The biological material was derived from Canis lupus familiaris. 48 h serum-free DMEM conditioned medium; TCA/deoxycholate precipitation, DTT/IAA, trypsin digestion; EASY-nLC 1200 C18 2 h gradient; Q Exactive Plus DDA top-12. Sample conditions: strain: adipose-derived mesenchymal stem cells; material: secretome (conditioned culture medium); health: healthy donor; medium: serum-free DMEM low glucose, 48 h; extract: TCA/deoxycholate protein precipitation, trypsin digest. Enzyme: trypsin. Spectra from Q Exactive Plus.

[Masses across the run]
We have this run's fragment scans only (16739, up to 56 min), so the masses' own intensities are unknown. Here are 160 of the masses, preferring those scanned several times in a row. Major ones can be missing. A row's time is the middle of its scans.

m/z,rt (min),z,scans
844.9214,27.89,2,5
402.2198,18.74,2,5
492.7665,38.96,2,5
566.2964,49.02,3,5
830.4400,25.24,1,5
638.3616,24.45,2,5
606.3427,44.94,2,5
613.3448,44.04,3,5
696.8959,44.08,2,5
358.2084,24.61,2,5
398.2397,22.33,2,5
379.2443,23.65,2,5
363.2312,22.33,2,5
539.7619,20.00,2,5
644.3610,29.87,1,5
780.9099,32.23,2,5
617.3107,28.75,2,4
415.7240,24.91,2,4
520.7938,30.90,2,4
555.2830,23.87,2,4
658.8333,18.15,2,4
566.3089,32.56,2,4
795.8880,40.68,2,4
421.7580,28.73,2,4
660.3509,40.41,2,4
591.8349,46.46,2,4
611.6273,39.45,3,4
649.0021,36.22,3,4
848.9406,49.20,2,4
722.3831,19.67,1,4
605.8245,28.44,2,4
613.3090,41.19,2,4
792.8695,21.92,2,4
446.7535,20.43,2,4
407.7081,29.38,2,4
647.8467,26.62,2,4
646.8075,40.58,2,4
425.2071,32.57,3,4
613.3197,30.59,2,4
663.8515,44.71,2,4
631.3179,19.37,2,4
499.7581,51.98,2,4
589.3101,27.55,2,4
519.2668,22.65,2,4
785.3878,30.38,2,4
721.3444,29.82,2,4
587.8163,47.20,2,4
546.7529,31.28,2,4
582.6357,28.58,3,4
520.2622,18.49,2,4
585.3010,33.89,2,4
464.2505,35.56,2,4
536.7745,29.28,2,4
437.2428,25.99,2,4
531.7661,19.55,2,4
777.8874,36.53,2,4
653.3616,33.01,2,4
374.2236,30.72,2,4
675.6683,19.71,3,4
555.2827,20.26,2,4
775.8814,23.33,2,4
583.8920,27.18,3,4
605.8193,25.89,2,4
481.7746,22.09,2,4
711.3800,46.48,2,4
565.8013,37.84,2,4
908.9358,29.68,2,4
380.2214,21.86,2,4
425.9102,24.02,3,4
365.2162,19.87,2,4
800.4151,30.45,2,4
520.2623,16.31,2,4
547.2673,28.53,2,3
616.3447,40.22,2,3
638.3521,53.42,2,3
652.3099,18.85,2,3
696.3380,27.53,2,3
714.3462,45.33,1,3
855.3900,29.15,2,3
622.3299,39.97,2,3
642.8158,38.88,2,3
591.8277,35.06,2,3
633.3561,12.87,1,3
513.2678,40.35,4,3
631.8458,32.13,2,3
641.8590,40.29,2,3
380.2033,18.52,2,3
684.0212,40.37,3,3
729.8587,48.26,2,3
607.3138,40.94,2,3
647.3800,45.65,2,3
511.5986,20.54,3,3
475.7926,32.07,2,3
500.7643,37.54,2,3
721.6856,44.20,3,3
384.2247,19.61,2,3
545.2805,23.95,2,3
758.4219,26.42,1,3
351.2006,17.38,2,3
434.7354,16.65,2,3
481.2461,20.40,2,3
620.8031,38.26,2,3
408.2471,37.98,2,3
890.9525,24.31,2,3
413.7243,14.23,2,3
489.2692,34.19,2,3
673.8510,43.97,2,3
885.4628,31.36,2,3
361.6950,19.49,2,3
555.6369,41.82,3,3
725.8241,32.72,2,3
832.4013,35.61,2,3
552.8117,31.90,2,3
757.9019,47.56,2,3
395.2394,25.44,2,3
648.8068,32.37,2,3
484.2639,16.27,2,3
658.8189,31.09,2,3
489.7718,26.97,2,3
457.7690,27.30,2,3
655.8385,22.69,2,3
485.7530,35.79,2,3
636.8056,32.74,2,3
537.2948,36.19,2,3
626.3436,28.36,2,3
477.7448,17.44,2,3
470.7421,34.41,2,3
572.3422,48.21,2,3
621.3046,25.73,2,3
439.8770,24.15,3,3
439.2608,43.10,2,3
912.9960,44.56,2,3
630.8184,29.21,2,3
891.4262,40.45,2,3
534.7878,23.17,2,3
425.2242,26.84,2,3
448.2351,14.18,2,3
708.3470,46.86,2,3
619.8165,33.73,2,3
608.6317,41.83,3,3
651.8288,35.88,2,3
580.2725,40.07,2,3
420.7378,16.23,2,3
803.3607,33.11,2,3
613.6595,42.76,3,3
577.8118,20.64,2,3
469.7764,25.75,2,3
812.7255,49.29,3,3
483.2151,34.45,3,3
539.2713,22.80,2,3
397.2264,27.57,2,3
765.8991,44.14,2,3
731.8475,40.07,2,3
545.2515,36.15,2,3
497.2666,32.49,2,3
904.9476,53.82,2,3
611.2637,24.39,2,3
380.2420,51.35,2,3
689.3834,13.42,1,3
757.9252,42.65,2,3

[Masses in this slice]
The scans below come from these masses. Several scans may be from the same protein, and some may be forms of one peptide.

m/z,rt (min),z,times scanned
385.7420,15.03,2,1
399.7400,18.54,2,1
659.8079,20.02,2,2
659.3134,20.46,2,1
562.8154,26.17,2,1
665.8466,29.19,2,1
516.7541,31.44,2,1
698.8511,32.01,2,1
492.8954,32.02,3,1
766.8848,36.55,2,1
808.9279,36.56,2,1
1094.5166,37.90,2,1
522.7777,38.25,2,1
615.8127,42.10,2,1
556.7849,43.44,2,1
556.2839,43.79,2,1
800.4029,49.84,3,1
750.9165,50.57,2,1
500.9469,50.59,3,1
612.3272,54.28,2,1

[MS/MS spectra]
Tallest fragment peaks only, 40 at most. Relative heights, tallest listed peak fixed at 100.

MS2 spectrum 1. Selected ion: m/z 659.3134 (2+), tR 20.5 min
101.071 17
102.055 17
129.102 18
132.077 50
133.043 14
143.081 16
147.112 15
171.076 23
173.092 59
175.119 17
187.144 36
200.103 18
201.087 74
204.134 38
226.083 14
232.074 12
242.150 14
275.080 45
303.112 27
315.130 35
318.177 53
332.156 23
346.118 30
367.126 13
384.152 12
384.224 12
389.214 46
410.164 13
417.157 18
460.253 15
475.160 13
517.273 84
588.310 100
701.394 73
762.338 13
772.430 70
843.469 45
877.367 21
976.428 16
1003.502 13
Fragment ions: 147.112 [y1], 204.134 [y2], 318.177 [y3], 389.214 [y4], 460.253 [y5], 517.273 [y6], 588.310 [y7], 701.394 [y8], 772.430 [y9], 843.469 [y10], 1003.502 [y11], 201.087 [b2], 315.130 [b3], 475.160 [b4], 129.102 [y1-H2O], 173.092 [a2], 143.081 [int. AA], 200.103 [int. AGA], 232.074 [int. C(+57.02)A], 242.150 [int. LAG], 275.080 [int. NC(+57.02)], 303.112 [int. C(+57.02)AA], 346.118 [int. NC(+57.02)A], 417.157 [int. NC(+57.02)AA], 102.055 [immonium E], 133.043 [immonium C(cam)]
Top hit: AENC(+57.02)AALAGAANGK
Reliability: 99%

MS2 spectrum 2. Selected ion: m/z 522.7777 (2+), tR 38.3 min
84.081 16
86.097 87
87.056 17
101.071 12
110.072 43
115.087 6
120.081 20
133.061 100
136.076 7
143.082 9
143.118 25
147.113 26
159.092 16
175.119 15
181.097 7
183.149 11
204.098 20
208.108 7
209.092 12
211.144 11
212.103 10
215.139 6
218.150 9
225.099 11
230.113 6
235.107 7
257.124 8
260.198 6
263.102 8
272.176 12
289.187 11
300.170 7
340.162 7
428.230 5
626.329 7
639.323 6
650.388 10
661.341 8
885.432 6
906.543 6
Fragment ions: no ion series assigned
Top hit: unidentified

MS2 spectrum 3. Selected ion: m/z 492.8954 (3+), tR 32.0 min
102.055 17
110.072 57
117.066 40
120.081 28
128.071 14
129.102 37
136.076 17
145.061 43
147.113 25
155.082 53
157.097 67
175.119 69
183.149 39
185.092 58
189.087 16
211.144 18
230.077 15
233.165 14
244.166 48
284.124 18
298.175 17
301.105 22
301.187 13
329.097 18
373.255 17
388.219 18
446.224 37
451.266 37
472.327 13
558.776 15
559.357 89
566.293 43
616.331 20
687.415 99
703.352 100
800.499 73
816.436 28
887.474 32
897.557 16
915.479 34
Fragment ions: 175.119 [y1], 451.266 [y3], 566.293 [y4], 703.352 [y5], 816.436 [y6], 887.474 [y7], 558.776 [y9²⁺], 145.061 [b2], 117.066 [a2], 102.055 [immonium E], 110.072 [immonium H], 136.076 [immonium Y]
Top hit: SGSENDALHDYLR
Reliability: 99%

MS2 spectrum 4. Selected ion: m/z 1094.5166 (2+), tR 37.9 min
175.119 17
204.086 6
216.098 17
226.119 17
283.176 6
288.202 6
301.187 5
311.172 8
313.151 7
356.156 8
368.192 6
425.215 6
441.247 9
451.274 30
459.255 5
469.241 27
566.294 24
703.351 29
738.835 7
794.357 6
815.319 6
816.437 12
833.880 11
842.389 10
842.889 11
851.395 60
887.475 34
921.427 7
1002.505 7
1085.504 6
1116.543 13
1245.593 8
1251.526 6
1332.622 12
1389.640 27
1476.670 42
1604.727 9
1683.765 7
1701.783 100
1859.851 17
Compared with scan 3, this peptide measures about 711.35 Da heavier. Shared peaks include that scan's y1, y4, y5, y6 and y7.
Fragment ions: 175.119 [y1], 288.202 [y2], 566.294 [y4], 703.351 [y5], 816.437 [y6], 887.475 [y7], 1002.505 [y8], 1116.543 [y9], 1245.593 [y10], 1332.622 [y11], 1389.640 [y12], 1476.670 [y13], 738.835 [y13²⁺], 1604.727 [y14], 1701.783 [y15], 851.395 [y15²⁺], 1859.851 [y17], 216.098 [b3], 794.357 [y14-NH3²⁺], 1683.765 [y15-H2O], 842.389 [y15-H2O²⁺], 842.889 [y15-NH3²⁺], 921.427 [y17-H2O²⁺], 311.172 [b4-H2O], 368.192 [b5-H2O], 469.241 [b6-H2O], 1085.504 [precursor-H2O²⁺], 226.119 [int. PQ], 313.151 [int. PQS]
Top hit: GGTLGTPQSGSENDALHDYLR
Reliability: 99%

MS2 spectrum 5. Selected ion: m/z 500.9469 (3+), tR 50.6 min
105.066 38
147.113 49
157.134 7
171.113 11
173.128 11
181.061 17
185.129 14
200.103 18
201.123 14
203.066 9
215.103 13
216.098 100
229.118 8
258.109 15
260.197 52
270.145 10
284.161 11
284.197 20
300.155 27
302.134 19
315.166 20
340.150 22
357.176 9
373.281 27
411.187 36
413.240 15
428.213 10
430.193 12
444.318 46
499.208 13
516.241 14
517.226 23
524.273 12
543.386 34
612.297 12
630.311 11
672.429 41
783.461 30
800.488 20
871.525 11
Fragment ions: 147.113 [y1], 260.197 [y2], 373.281 [y3], 444.318 [y4], 543.386 [y5], 672.429 [y6], 800.488 [y7], 871.525 [y8], 216.098 [b2], 315.166 [b3], 430.193 [b4], 517.226 [b5], 630.311 [b6], 783.461 [y7-NH3], 612.297 [b6-H2O], 157.134 [int. LA-CO], 171.113 [int. VA], 173.128 [int. SL-CO], 185.129 [int. LA], 200.103 [int. AQ], 201.123 [int. SL], 203.066 [int. DS], 215.103 [int. VD], 229.118 [int. EV], 258.109 [int. QE], 284.197 [int. VAL], 300.155 [int. EVA], 302.134 [int. VDS], 357.176 [int. QEV], 413.240 [int. EVAL], 428.213 [int. AQEV]
Top hit: SQVDSLAQEVALLK
Reliability: 99%

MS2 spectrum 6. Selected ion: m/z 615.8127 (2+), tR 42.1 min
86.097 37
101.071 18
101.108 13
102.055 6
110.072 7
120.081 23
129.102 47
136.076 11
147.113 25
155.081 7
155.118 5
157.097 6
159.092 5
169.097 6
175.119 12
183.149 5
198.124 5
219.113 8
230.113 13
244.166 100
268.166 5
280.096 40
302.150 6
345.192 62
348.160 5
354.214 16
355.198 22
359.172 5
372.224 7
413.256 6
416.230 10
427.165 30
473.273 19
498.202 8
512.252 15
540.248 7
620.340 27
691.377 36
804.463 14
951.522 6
Fragment ions: 147.113 [y1], 244.166 [y2], 372.224 [y3], 473.273 [y4], 620.340 [y5], 691.377 [y6], 804.463 [y7], 951.522 [y8], 280.096 [b2], 427.165 [b3], 540.248 [b4], 129.102 [y1-H2O], 354.214 [y3-H2O], 355.198 [y3-NH3], 101.108 [a1], 512.252 [a4], 219.113 [int. AF], 230.113 [int. TQ], 86.097 [immonium L/I], 101.071 [immonium Q], 120.081 [immonium F]
Top hit: KC(+47.98)FLAFTQPK
Reliability: 45%

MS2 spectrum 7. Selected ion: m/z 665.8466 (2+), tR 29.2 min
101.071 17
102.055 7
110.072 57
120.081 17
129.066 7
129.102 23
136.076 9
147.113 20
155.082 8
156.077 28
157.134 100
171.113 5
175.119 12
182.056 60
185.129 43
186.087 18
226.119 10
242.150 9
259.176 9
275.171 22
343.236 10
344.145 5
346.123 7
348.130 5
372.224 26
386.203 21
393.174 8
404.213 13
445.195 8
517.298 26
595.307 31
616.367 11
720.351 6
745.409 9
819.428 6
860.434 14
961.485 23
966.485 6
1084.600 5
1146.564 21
Fragment ions: 147.113 [y1], 275.171 [y2], 404.213 [y3], 517.298 [y4], 616.367 [y5], 745.409 [y6], 860.434 [y7], 961.485 [y8], 1146.564 [y10], 185.129 [b2], 242.150 [b3], 129.102 [y1-H2O], 386.203 [y3-H2O], 157.134 [a2], 171.113 [int. LG], 186.087 [int. GQ], 344.145 [int. DEV], 346.123 [int. TDE], 445.195 [int. TDEV], 101.071 [immonium Q], 102.055 [immonium E]
Top hit: ALGQTDEVLEQK
Reliability: 99%

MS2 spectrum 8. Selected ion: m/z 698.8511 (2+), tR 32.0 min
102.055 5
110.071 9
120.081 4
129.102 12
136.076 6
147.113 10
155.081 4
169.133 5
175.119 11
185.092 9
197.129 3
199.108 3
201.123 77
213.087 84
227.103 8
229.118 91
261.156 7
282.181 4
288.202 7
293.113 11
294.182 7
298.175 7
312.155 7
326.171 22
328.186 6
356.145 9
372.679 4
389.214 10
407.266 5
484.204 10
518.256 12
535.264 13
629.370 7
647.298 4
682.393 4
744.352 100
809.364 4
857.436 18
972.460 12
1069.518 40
Fragment ions: 147.113 [y1], 261.156 [y3], 389.214 [y4], 518.256 [y5], 647.298 [y6], 744.352 [y7], 372.679 [y7²⁺], 857.436 [y8], 972.460 [y9], 1069.518 [y10], 535.264 [y10²⁺], 229.118 [b2], 328.186 [b3], 129.102 [y1-H2O], 102.055 [a1], 201.123 [a2], 169.133 [int. VP-CO], 185.092 [int. PD-CO], 197.129 [int. VP], 199.108 [int. PE-CO], 213.087 [int. PD], 227.103 [int. PE], 312.155 [int. VPD], 326.171 [int. PDI], 356.145 [int. PEE], 484.204 [int. PEEQ]
Top hit: EVVPDIPEEQGGK
Reliability: 99%

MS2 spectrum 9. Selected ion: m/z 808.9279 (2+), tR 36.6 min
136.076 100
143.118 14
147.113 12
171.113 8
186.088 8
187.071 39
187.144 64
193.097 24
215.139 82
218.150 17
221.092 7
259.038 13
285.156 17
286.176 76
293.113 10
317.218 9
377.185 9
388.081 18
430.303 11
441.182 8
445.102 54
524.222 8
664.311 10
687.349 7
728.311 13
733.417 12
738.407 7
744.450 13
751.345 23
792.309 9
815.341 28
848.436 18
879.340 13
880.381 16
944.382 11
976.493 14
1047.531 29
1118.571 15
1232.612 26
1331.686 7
Fragment ions: no ion series assigned
Top hit: none found

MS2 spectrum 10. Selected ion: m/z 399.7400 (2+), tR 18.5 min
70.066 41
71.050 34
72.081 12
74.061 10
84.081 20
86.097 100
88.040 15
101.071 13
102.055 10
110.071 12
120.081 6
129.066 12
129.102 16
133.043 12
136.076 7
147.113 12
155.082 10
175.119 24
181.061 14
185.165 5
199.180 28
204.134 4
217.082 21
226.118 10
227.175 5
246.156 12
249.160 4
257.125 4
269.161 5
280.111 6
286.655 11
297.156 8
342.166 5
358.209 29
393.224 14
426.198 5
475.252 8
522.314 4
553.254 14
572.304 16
Fragment ions: 147.113 [y1], 475.252 [y5], 572.304 [y6], 286.655 [y6²⁺], 227.175 [b2], 129.102 [y1-H2O], 199.180 [a2], 226.118 [int. PGA], 297.156 [int. PGAA], 426.198 [int. PGAAE], 70.066 [immonium P], 84.081 [immonium K-NH3], 86.097 [immonium L/I], 102.055 [immonium E]
Top hit: IIPGAAEK
Reliability: 90%

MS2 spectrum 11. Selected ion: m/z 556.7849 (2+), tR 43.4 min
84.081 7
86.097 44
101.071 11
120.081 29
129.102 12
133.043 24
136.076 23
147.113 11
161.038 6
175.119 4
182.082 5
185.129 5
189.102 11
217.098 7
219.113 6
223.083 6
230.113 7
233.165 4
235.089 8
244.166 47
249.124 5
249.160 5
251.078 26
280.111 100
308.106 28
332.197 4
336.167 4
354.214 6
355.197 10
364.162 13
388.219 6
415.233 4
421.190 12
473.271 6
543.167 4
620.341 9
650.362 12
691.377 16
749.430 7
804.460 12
Fragment ions: 147.113 [y1], 244.166 [y2], 473.271 [y4], 620.341 [y5], 691.377 [y6], 804.460 [y7], 308.106 [b2], 421.190 [b3], 129.102 [y1-H2O], 354.214 [y3-H2O], 355.197 [y3-NH3], 133.043 [a1], 280.111 [a2], 185.129 [int. LA], 219.113 [int. AF], 230.113 [int. TQ], 249.124 [int. FT], 332.197 [int. FLA], 84.081 [immonium K-NH3], 86.097 [immonium L/I], 101.071 [immonium Q], 120.081 [immonium F]
Top hit: C(+57.02)FLAFTQPK as its M+1 isotope
Reliability: 99%

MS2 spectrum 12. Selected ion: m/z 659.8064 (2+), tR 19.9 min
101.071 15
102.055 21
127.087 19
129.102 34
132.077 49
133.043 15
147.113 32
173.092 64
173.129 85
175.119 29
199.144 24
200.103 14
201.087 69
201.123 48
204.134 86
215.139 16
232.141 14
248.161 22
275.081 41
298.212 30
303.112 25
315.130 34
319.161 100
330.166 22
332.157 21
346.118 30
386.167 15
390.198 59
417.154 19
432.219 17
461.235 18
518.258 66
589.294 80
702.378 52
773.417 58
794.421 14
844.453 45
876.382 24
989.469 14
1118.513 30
Compared with scan 1, this peptide measures about 0.99 Da heavier. Recurring here: that scan's b2, b3, y1 and y2. Shifted by that mass: scan 1's y3 to 319.161, y4 to 390.198, y5 to 461.235, y6 to 518.258, y7 to 589.294.
Fragment ions: 147.113 [y1], 204.134 [y2], 319.161 [y3], 390.198 [y4], 461.235 [y5], 518.258 [y6], 589.294 [y7], 702.378 [y8], 773.417 [y9], 844.453 [y10], 201.087 [b2], 315.130 [b3], 129.102 [y1-H2O], 173.092 [a2], 200.103 [int. AGA], 275.081 [int. NC(+57.02)], 303.112 [int. C(+57.02)AA], 346.118 [int. NC(+57.02)A], 417.154 [int. NC(+57.02)AA], 102.055 [immonium E], 133.043 [immonium C(cam)]
Top hit: AENC(+57.02)AALAGAAN(+0.98)GK
Reliability: 99%

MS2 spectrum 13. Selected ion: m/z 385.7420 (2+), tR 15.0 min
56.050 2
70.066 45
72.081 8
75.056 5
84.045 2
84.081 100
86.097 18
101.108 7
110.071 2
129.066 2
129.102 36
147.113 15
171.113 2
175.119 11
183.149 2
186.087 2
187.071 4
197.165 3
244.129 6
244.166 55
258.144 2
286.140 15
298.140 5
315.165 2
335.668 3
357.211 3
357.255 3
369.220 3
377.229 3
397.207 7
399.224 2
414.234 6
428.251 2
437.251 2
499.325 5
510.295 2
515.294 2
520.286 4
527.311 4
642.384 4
Fragment ions: 147.113 [y1], 244.166 [y2], 357.255 [y3], 642.384 [y6], 244.129 [b2], 315.165 [b3], 414.234 [b4], 527.311 [b5], 129.102 [y1-H2O], 298.140 [b3-NH3], 397.207 [b4-NH3], 510.295 [b5-NH3], 101.108 [a1], 499.325 [a5], 377.229 [precursor-NH3²⁺], 171.113 [int. AV], 187.071 [int. DA], 286.140 [int. DAV], 399.224 [int. DAVI], 70.066 [immonium P], 72.081 [immonium V], 84.081 [immonium K-NH3], 86.097 [immonium L/I]
Top hit: KDAVIPK
Reliability: 99%

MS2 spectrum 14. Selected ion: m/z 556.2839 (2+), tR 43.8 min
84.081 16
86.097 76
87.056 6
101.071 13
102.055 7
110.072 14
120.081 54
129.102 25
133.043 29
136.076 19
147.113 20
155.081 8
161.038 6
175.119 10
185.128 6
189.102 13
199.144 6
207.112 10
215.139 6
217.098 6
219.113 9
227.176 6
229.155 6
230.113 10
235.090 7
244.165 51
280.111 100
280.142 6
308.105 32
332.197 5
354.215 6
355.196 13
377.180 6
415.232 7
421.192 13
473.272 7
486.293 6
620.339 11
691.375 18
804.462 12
Fragment ions: 147.113 [y1], 244.165 [y2], 473.272 [y4], 620.339 [y5], 691.375 [y6], 804.462 [y7], 308.105 [b2], 421.192 [b3], 129.102 [y1-H2O], 354.215 [y3-H2O], 355.196 [y3-NH3], 133.043 [a1], 280.111 [a2], 185.128 [int. LA], 219.113 [int. AF], 230.113 [int. TQ], 332.197 [int. FLA], 377.180 [int. FTQ], 84.081 [immonium K-NH3], 86.097 [immonium L/I], 101.071 [immonium Q], 120.081 [immonium F]
Top hit: C(+57.02)FLAFTQPK
Reliability: 99%

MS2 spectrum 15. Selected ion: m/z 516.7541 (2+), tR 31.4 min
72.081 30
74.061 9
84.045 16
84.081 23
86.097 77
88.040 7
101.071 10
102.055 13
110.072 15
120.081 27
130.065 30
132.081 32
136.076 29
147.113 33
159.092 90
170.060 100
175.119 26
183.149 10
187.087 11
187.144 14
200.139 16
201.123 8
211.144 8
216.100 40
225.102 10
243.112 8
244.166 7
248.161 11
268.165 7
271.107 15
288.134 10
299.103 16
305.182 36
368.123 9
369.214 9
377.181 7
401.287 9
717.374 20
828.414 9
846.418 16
Fragment ions: 147.113 [y1], 248.161 [y2], 305.182 [y3], 717.374 [y7], 846.418 [y8], 201.123 [y4-NH3²⁺], 828.414 [y8-H2O], 288.134 [a2], 268.165 [int. PLG], 369.214 [int. PLGT], 74.061 [immonium T], 84.045 [immonium E-H2O], 84.081 [immonium K-NH3], 86.097 [immonium L/I], 88.040 [immonium D], 102.055 [immonium E], 159.092 [immonium W]
Top hit: WESDPLGTK
Reliability: 99%

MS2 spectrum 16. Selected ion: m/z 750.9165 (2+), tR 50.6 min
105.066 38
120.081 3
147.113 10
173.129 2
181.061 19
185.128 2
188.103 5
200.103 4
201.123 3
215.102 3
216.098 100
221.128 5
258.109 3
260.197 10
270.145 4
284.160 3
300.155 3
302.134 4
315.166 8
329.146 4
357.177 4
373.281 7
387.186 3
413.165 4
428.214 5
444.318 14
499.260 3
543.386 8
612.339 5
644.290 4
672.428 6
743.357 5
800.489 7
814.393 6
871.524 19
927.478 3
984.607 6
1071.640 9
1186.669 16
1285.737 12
Same neutral mass as scan 5, at another charge and at about the same time. Shared peaks include scan 5's y1, y2, y3, y4, y5, y6, y7 and y8.
Fragment ions: 147.113 [y1], 260.197 [y2], 373.281 [y3], 444.318 [y4], 543.386 [y5], 672.428 [y6], 800.489 [y7], 871.524 [y8], 984.607 [y9], 1071.640 [y10], 1186.669 [y11], 1285.737 [y12], 216.098 [b2], 315.166 [b3], 413.165 [b4-NH3], 188.103 [a2], 173.129 [int. SL-CO], 185.128 [int. LA], 200.103 [int. AQ], 201.123 [int. SL], 215.102 [int. VD], 258.109 [int. QE], 300.155 [int. EVA], 302.134 [int. VDS], 329.146 [int. AQE], 357.177 [int. QEV], 387.186 [int. DSLA], 428.214 [int. AQEV]
Top hit: SQVDSLAQEVALLK
Reliability: 99%

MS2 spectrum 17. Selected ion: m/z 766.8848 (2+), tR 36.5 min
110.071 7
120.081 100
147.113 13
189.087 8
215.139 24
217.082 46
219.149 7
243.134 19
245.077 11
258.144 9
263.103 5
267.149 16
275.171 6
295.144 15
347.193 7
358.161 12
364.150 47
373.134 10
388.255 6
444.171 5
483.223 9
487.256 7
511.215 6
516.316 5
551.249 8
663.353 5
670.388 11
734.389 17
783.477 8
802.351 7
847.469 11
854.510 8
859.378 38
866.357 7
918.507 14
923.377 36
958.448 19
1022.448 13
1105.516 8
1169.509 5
Fragment ions: 147.113 [y1], 275.171 [y2], 388.255 [y3], 516.316 [y4], 663.353 [y5], 734.389 [y6], 847.469 [y7], 918.507 [y8], 243.134 [b2], 358.161 [b3], 258.144 [y2-NH3], 670.388 [y6-CH4SO], 783.477 [y7-CH4SO], 854.510 [y8-CH4SO], 215.139 [a2], 373.134 [int. DEQ], 444.171 [int. DEQA]
Top hit: IEDEQALAM(+15.99)QLQK
Reliability: 99%
Apparently also in the isolation window: TDFFVGGEEGM(+15.99)AEK, 2+, precursor 766.83. Ions: 217.082 [b2], 347.193 [y3], 364.150 [b3], 511.215 [b4], 551.249 [y5], 866.357 [y8], 923.377 [y9], 1022.448 [y10], 1169.509 [y11]

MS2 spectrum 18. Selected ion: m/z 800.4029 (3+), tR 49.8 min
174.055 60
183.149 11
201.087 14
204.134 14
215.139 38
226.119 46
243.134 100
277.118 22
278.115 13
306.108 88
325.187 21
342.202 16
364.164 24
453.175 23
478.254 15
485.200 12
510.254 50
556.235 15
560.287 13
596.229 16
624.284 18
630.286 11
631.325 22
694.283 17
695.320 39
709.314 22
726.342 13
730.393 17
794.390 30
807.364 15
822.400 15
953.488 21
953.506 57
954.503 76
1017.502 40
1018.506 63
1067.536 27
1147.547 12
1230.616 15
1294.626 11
Fragment ions: 204.134 [y2], 364.164 [y3], 624.284 [y5], 695.320 [y6], 794.390 [y7], 510.254 [y9²⁺], 243.134 [b2], 342.202 [b3], 1067.536 [b11], 560.287 [y5-CH4SO], 631.325 [y6-CH4SO], 730.393 [y7-CH4SO], 478.254 [y9-CH4SO²⁺], 215.139 [a2], 325.187 [int. PQV], 485.200 [int. PTDGN], 556.235 [int. PTDGNA]
Top hit: LEVPTDGNAGLLAEPQVAM(+15.99)LC(+57.02)GK
Reliability: 90%

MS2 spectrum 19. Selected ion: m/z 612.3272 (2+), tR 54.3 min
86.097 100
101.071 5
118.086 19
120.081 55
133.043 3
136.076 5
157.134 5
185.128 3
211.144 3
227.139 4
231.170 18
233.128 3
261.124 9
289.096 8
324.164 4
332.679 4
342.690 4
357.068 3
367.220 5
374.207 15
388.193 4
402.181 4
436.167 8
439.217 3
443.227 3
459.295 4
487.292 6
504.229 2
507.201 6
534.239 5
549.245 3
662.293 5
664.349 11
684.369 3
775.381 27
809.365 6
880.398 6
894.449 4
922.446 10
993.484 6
Fragment ions: 118.086 [y1], 231.170 [y2], 211.144 [b2], 374.207 [b3], 487.292 [b4], 775.381 [b6], 922.446 [b7], 993.484 [b8], 459.295 [a4], 894.449 [a7], 157.134 [int. AI-CO], 185.128 [int. AI], 233.128 [int. PY-CO], 261.124 [int. PY], 289.096 [int. C(+57.02)Q], 402.181 [int. IC(+57.02)Q], 436.167 [int. C(+57.02)QF], 507.201 [int. C(+57.02)QFA], 534.239 [int. PYIC(+57.02)], 549.245 [int. IC(+57.02)QF], 662.293 [int. PYIC(+57.02)Q], 809.365 [int. PYIC(+57.02)QF], 86.097 [immonium L/I], 101.071 [immonium Q], 120.081 [immonium F], 133.043 [immonium C(cam)], 136.076 [immonium Y]
Top hit: LPYIC(+57.02)QFAIV
Reliability: 99%

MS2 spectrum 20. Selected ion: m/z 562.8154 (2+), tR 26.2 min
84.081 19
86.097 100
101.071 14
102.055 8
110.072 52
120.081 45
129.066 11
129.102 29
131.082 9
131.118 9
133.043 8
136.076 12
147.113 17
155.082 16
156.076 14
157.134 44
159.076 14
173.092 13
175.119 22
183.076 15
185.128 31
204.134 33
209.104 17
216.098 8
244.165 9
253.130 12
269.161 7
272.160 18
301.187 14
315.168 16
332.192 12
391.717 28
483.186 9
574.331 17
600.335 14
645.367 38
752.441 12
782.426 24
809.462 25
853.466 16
Fragment ions: 175.119 [y1], 574.331 [y5], 645.367 [y6], 782.426 [y7], 391.717 [y7²⁺], 853.466 [y8], 159.076 [b2], 272.160 [b3], 131.082 [a2], 244.165 [a3], 157.134 [int. AL-CO], 185.128 [int. AL], 209.104 [int. AH], 216.098 [int. QS], 86.097 [immonium L/I], 101.071 [immonium Q], 110.072 [immonium H]
Top hit: SALAHALQSAR
Reliability: 90%

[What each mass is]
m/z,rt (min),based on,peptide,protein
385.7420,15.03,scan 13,KDAVIPK,CLEC3B
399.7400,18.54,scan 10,IIPGAAEK,Septin-2 (A0A8C0PL03)
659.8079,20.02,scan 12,AENC(+57.02)AALAGAAN(+0.98)GK,CLEC3B
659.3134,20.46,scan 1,AENC(+57.02)AALAGAANGK,CLEC3B
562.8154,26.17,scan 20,SALAHALQSAR,MYH1
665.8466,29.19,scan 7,ALGQTDEVLEQK,Microtubule associated protein 1A (A0A8C0T2N2)
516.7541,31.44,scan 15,WESDPLGTK,Amyloid-beta A4 protein (Q56JK6)
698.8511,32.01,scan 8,EVVPDIPEEQGGK,Microtubule associated protein 1A (A0A8C0T2N2)
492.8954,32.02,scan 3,SGSENDALHDYLR,CLEC3B
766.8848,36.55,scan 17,IEDEQALAM(+15.99)QLQK,MYH1 (or a close relative)
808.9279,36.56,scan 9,unknown,-
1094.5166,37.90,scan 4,GGTLGTPQSGSENDALHDYLR,CLEC3B
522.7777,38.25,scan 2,unknown,-
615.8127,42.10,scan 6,KC(+47.98)FLAFTQPK (only a guess),"CLEC3B, if the peptide is right"
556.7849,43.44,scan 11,C(+57.02)FLAFTQPK as its M+1 isotope,CLEC3B
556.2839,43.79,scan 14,C(+57.02)FLAFTQPK,CLEC3B
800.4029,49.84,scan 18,LEVPTDGNAGLLAEPQVAM(+15.99)LC(+57.02)GK,Amyloid-beta A4 protein (Q56JK6)
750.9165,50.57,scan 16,SQVDSLAQEVALLK,CLEC3B
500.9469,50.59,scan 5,SQVDSLAQEVALLK,CLEC3B
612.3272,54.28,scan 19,LPYIC(+57.02)QFAIV,CLEC3B

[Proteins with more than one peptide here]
- Scans 1, 3, 4, 5, 11, 12, 13, 14, 16 and 19: 7 peptides of C-type lectin domain family 3 member B (CLEC3B, A0A8C0N269). These scans cover residues 36-42, 49-62, 81-89, 102-122, 170-183 and 193-202 of its 202 residues. Scan 6 may belong here too.
- Scans 7 and 8: 2 peptides of Microtubule associated protein 1A (A0A8C0T2N2). These scans cover residues 858-870 and 1746-1757 of its 3058 residues.
- Scans 15 and 18: 2 peptides of Amyloid-beta A4 protein (Q56JK6). These scans cover residues 18-40 and 52-60 of its 770 residues.
- Scans 17 and 20: 2 peptides of Myosin-1 (MYH1, Q076A6). These scans cover residues 1098-1110 and 1331-1341 of its 1939 residues. 1 of the peptides could also come from a close relative.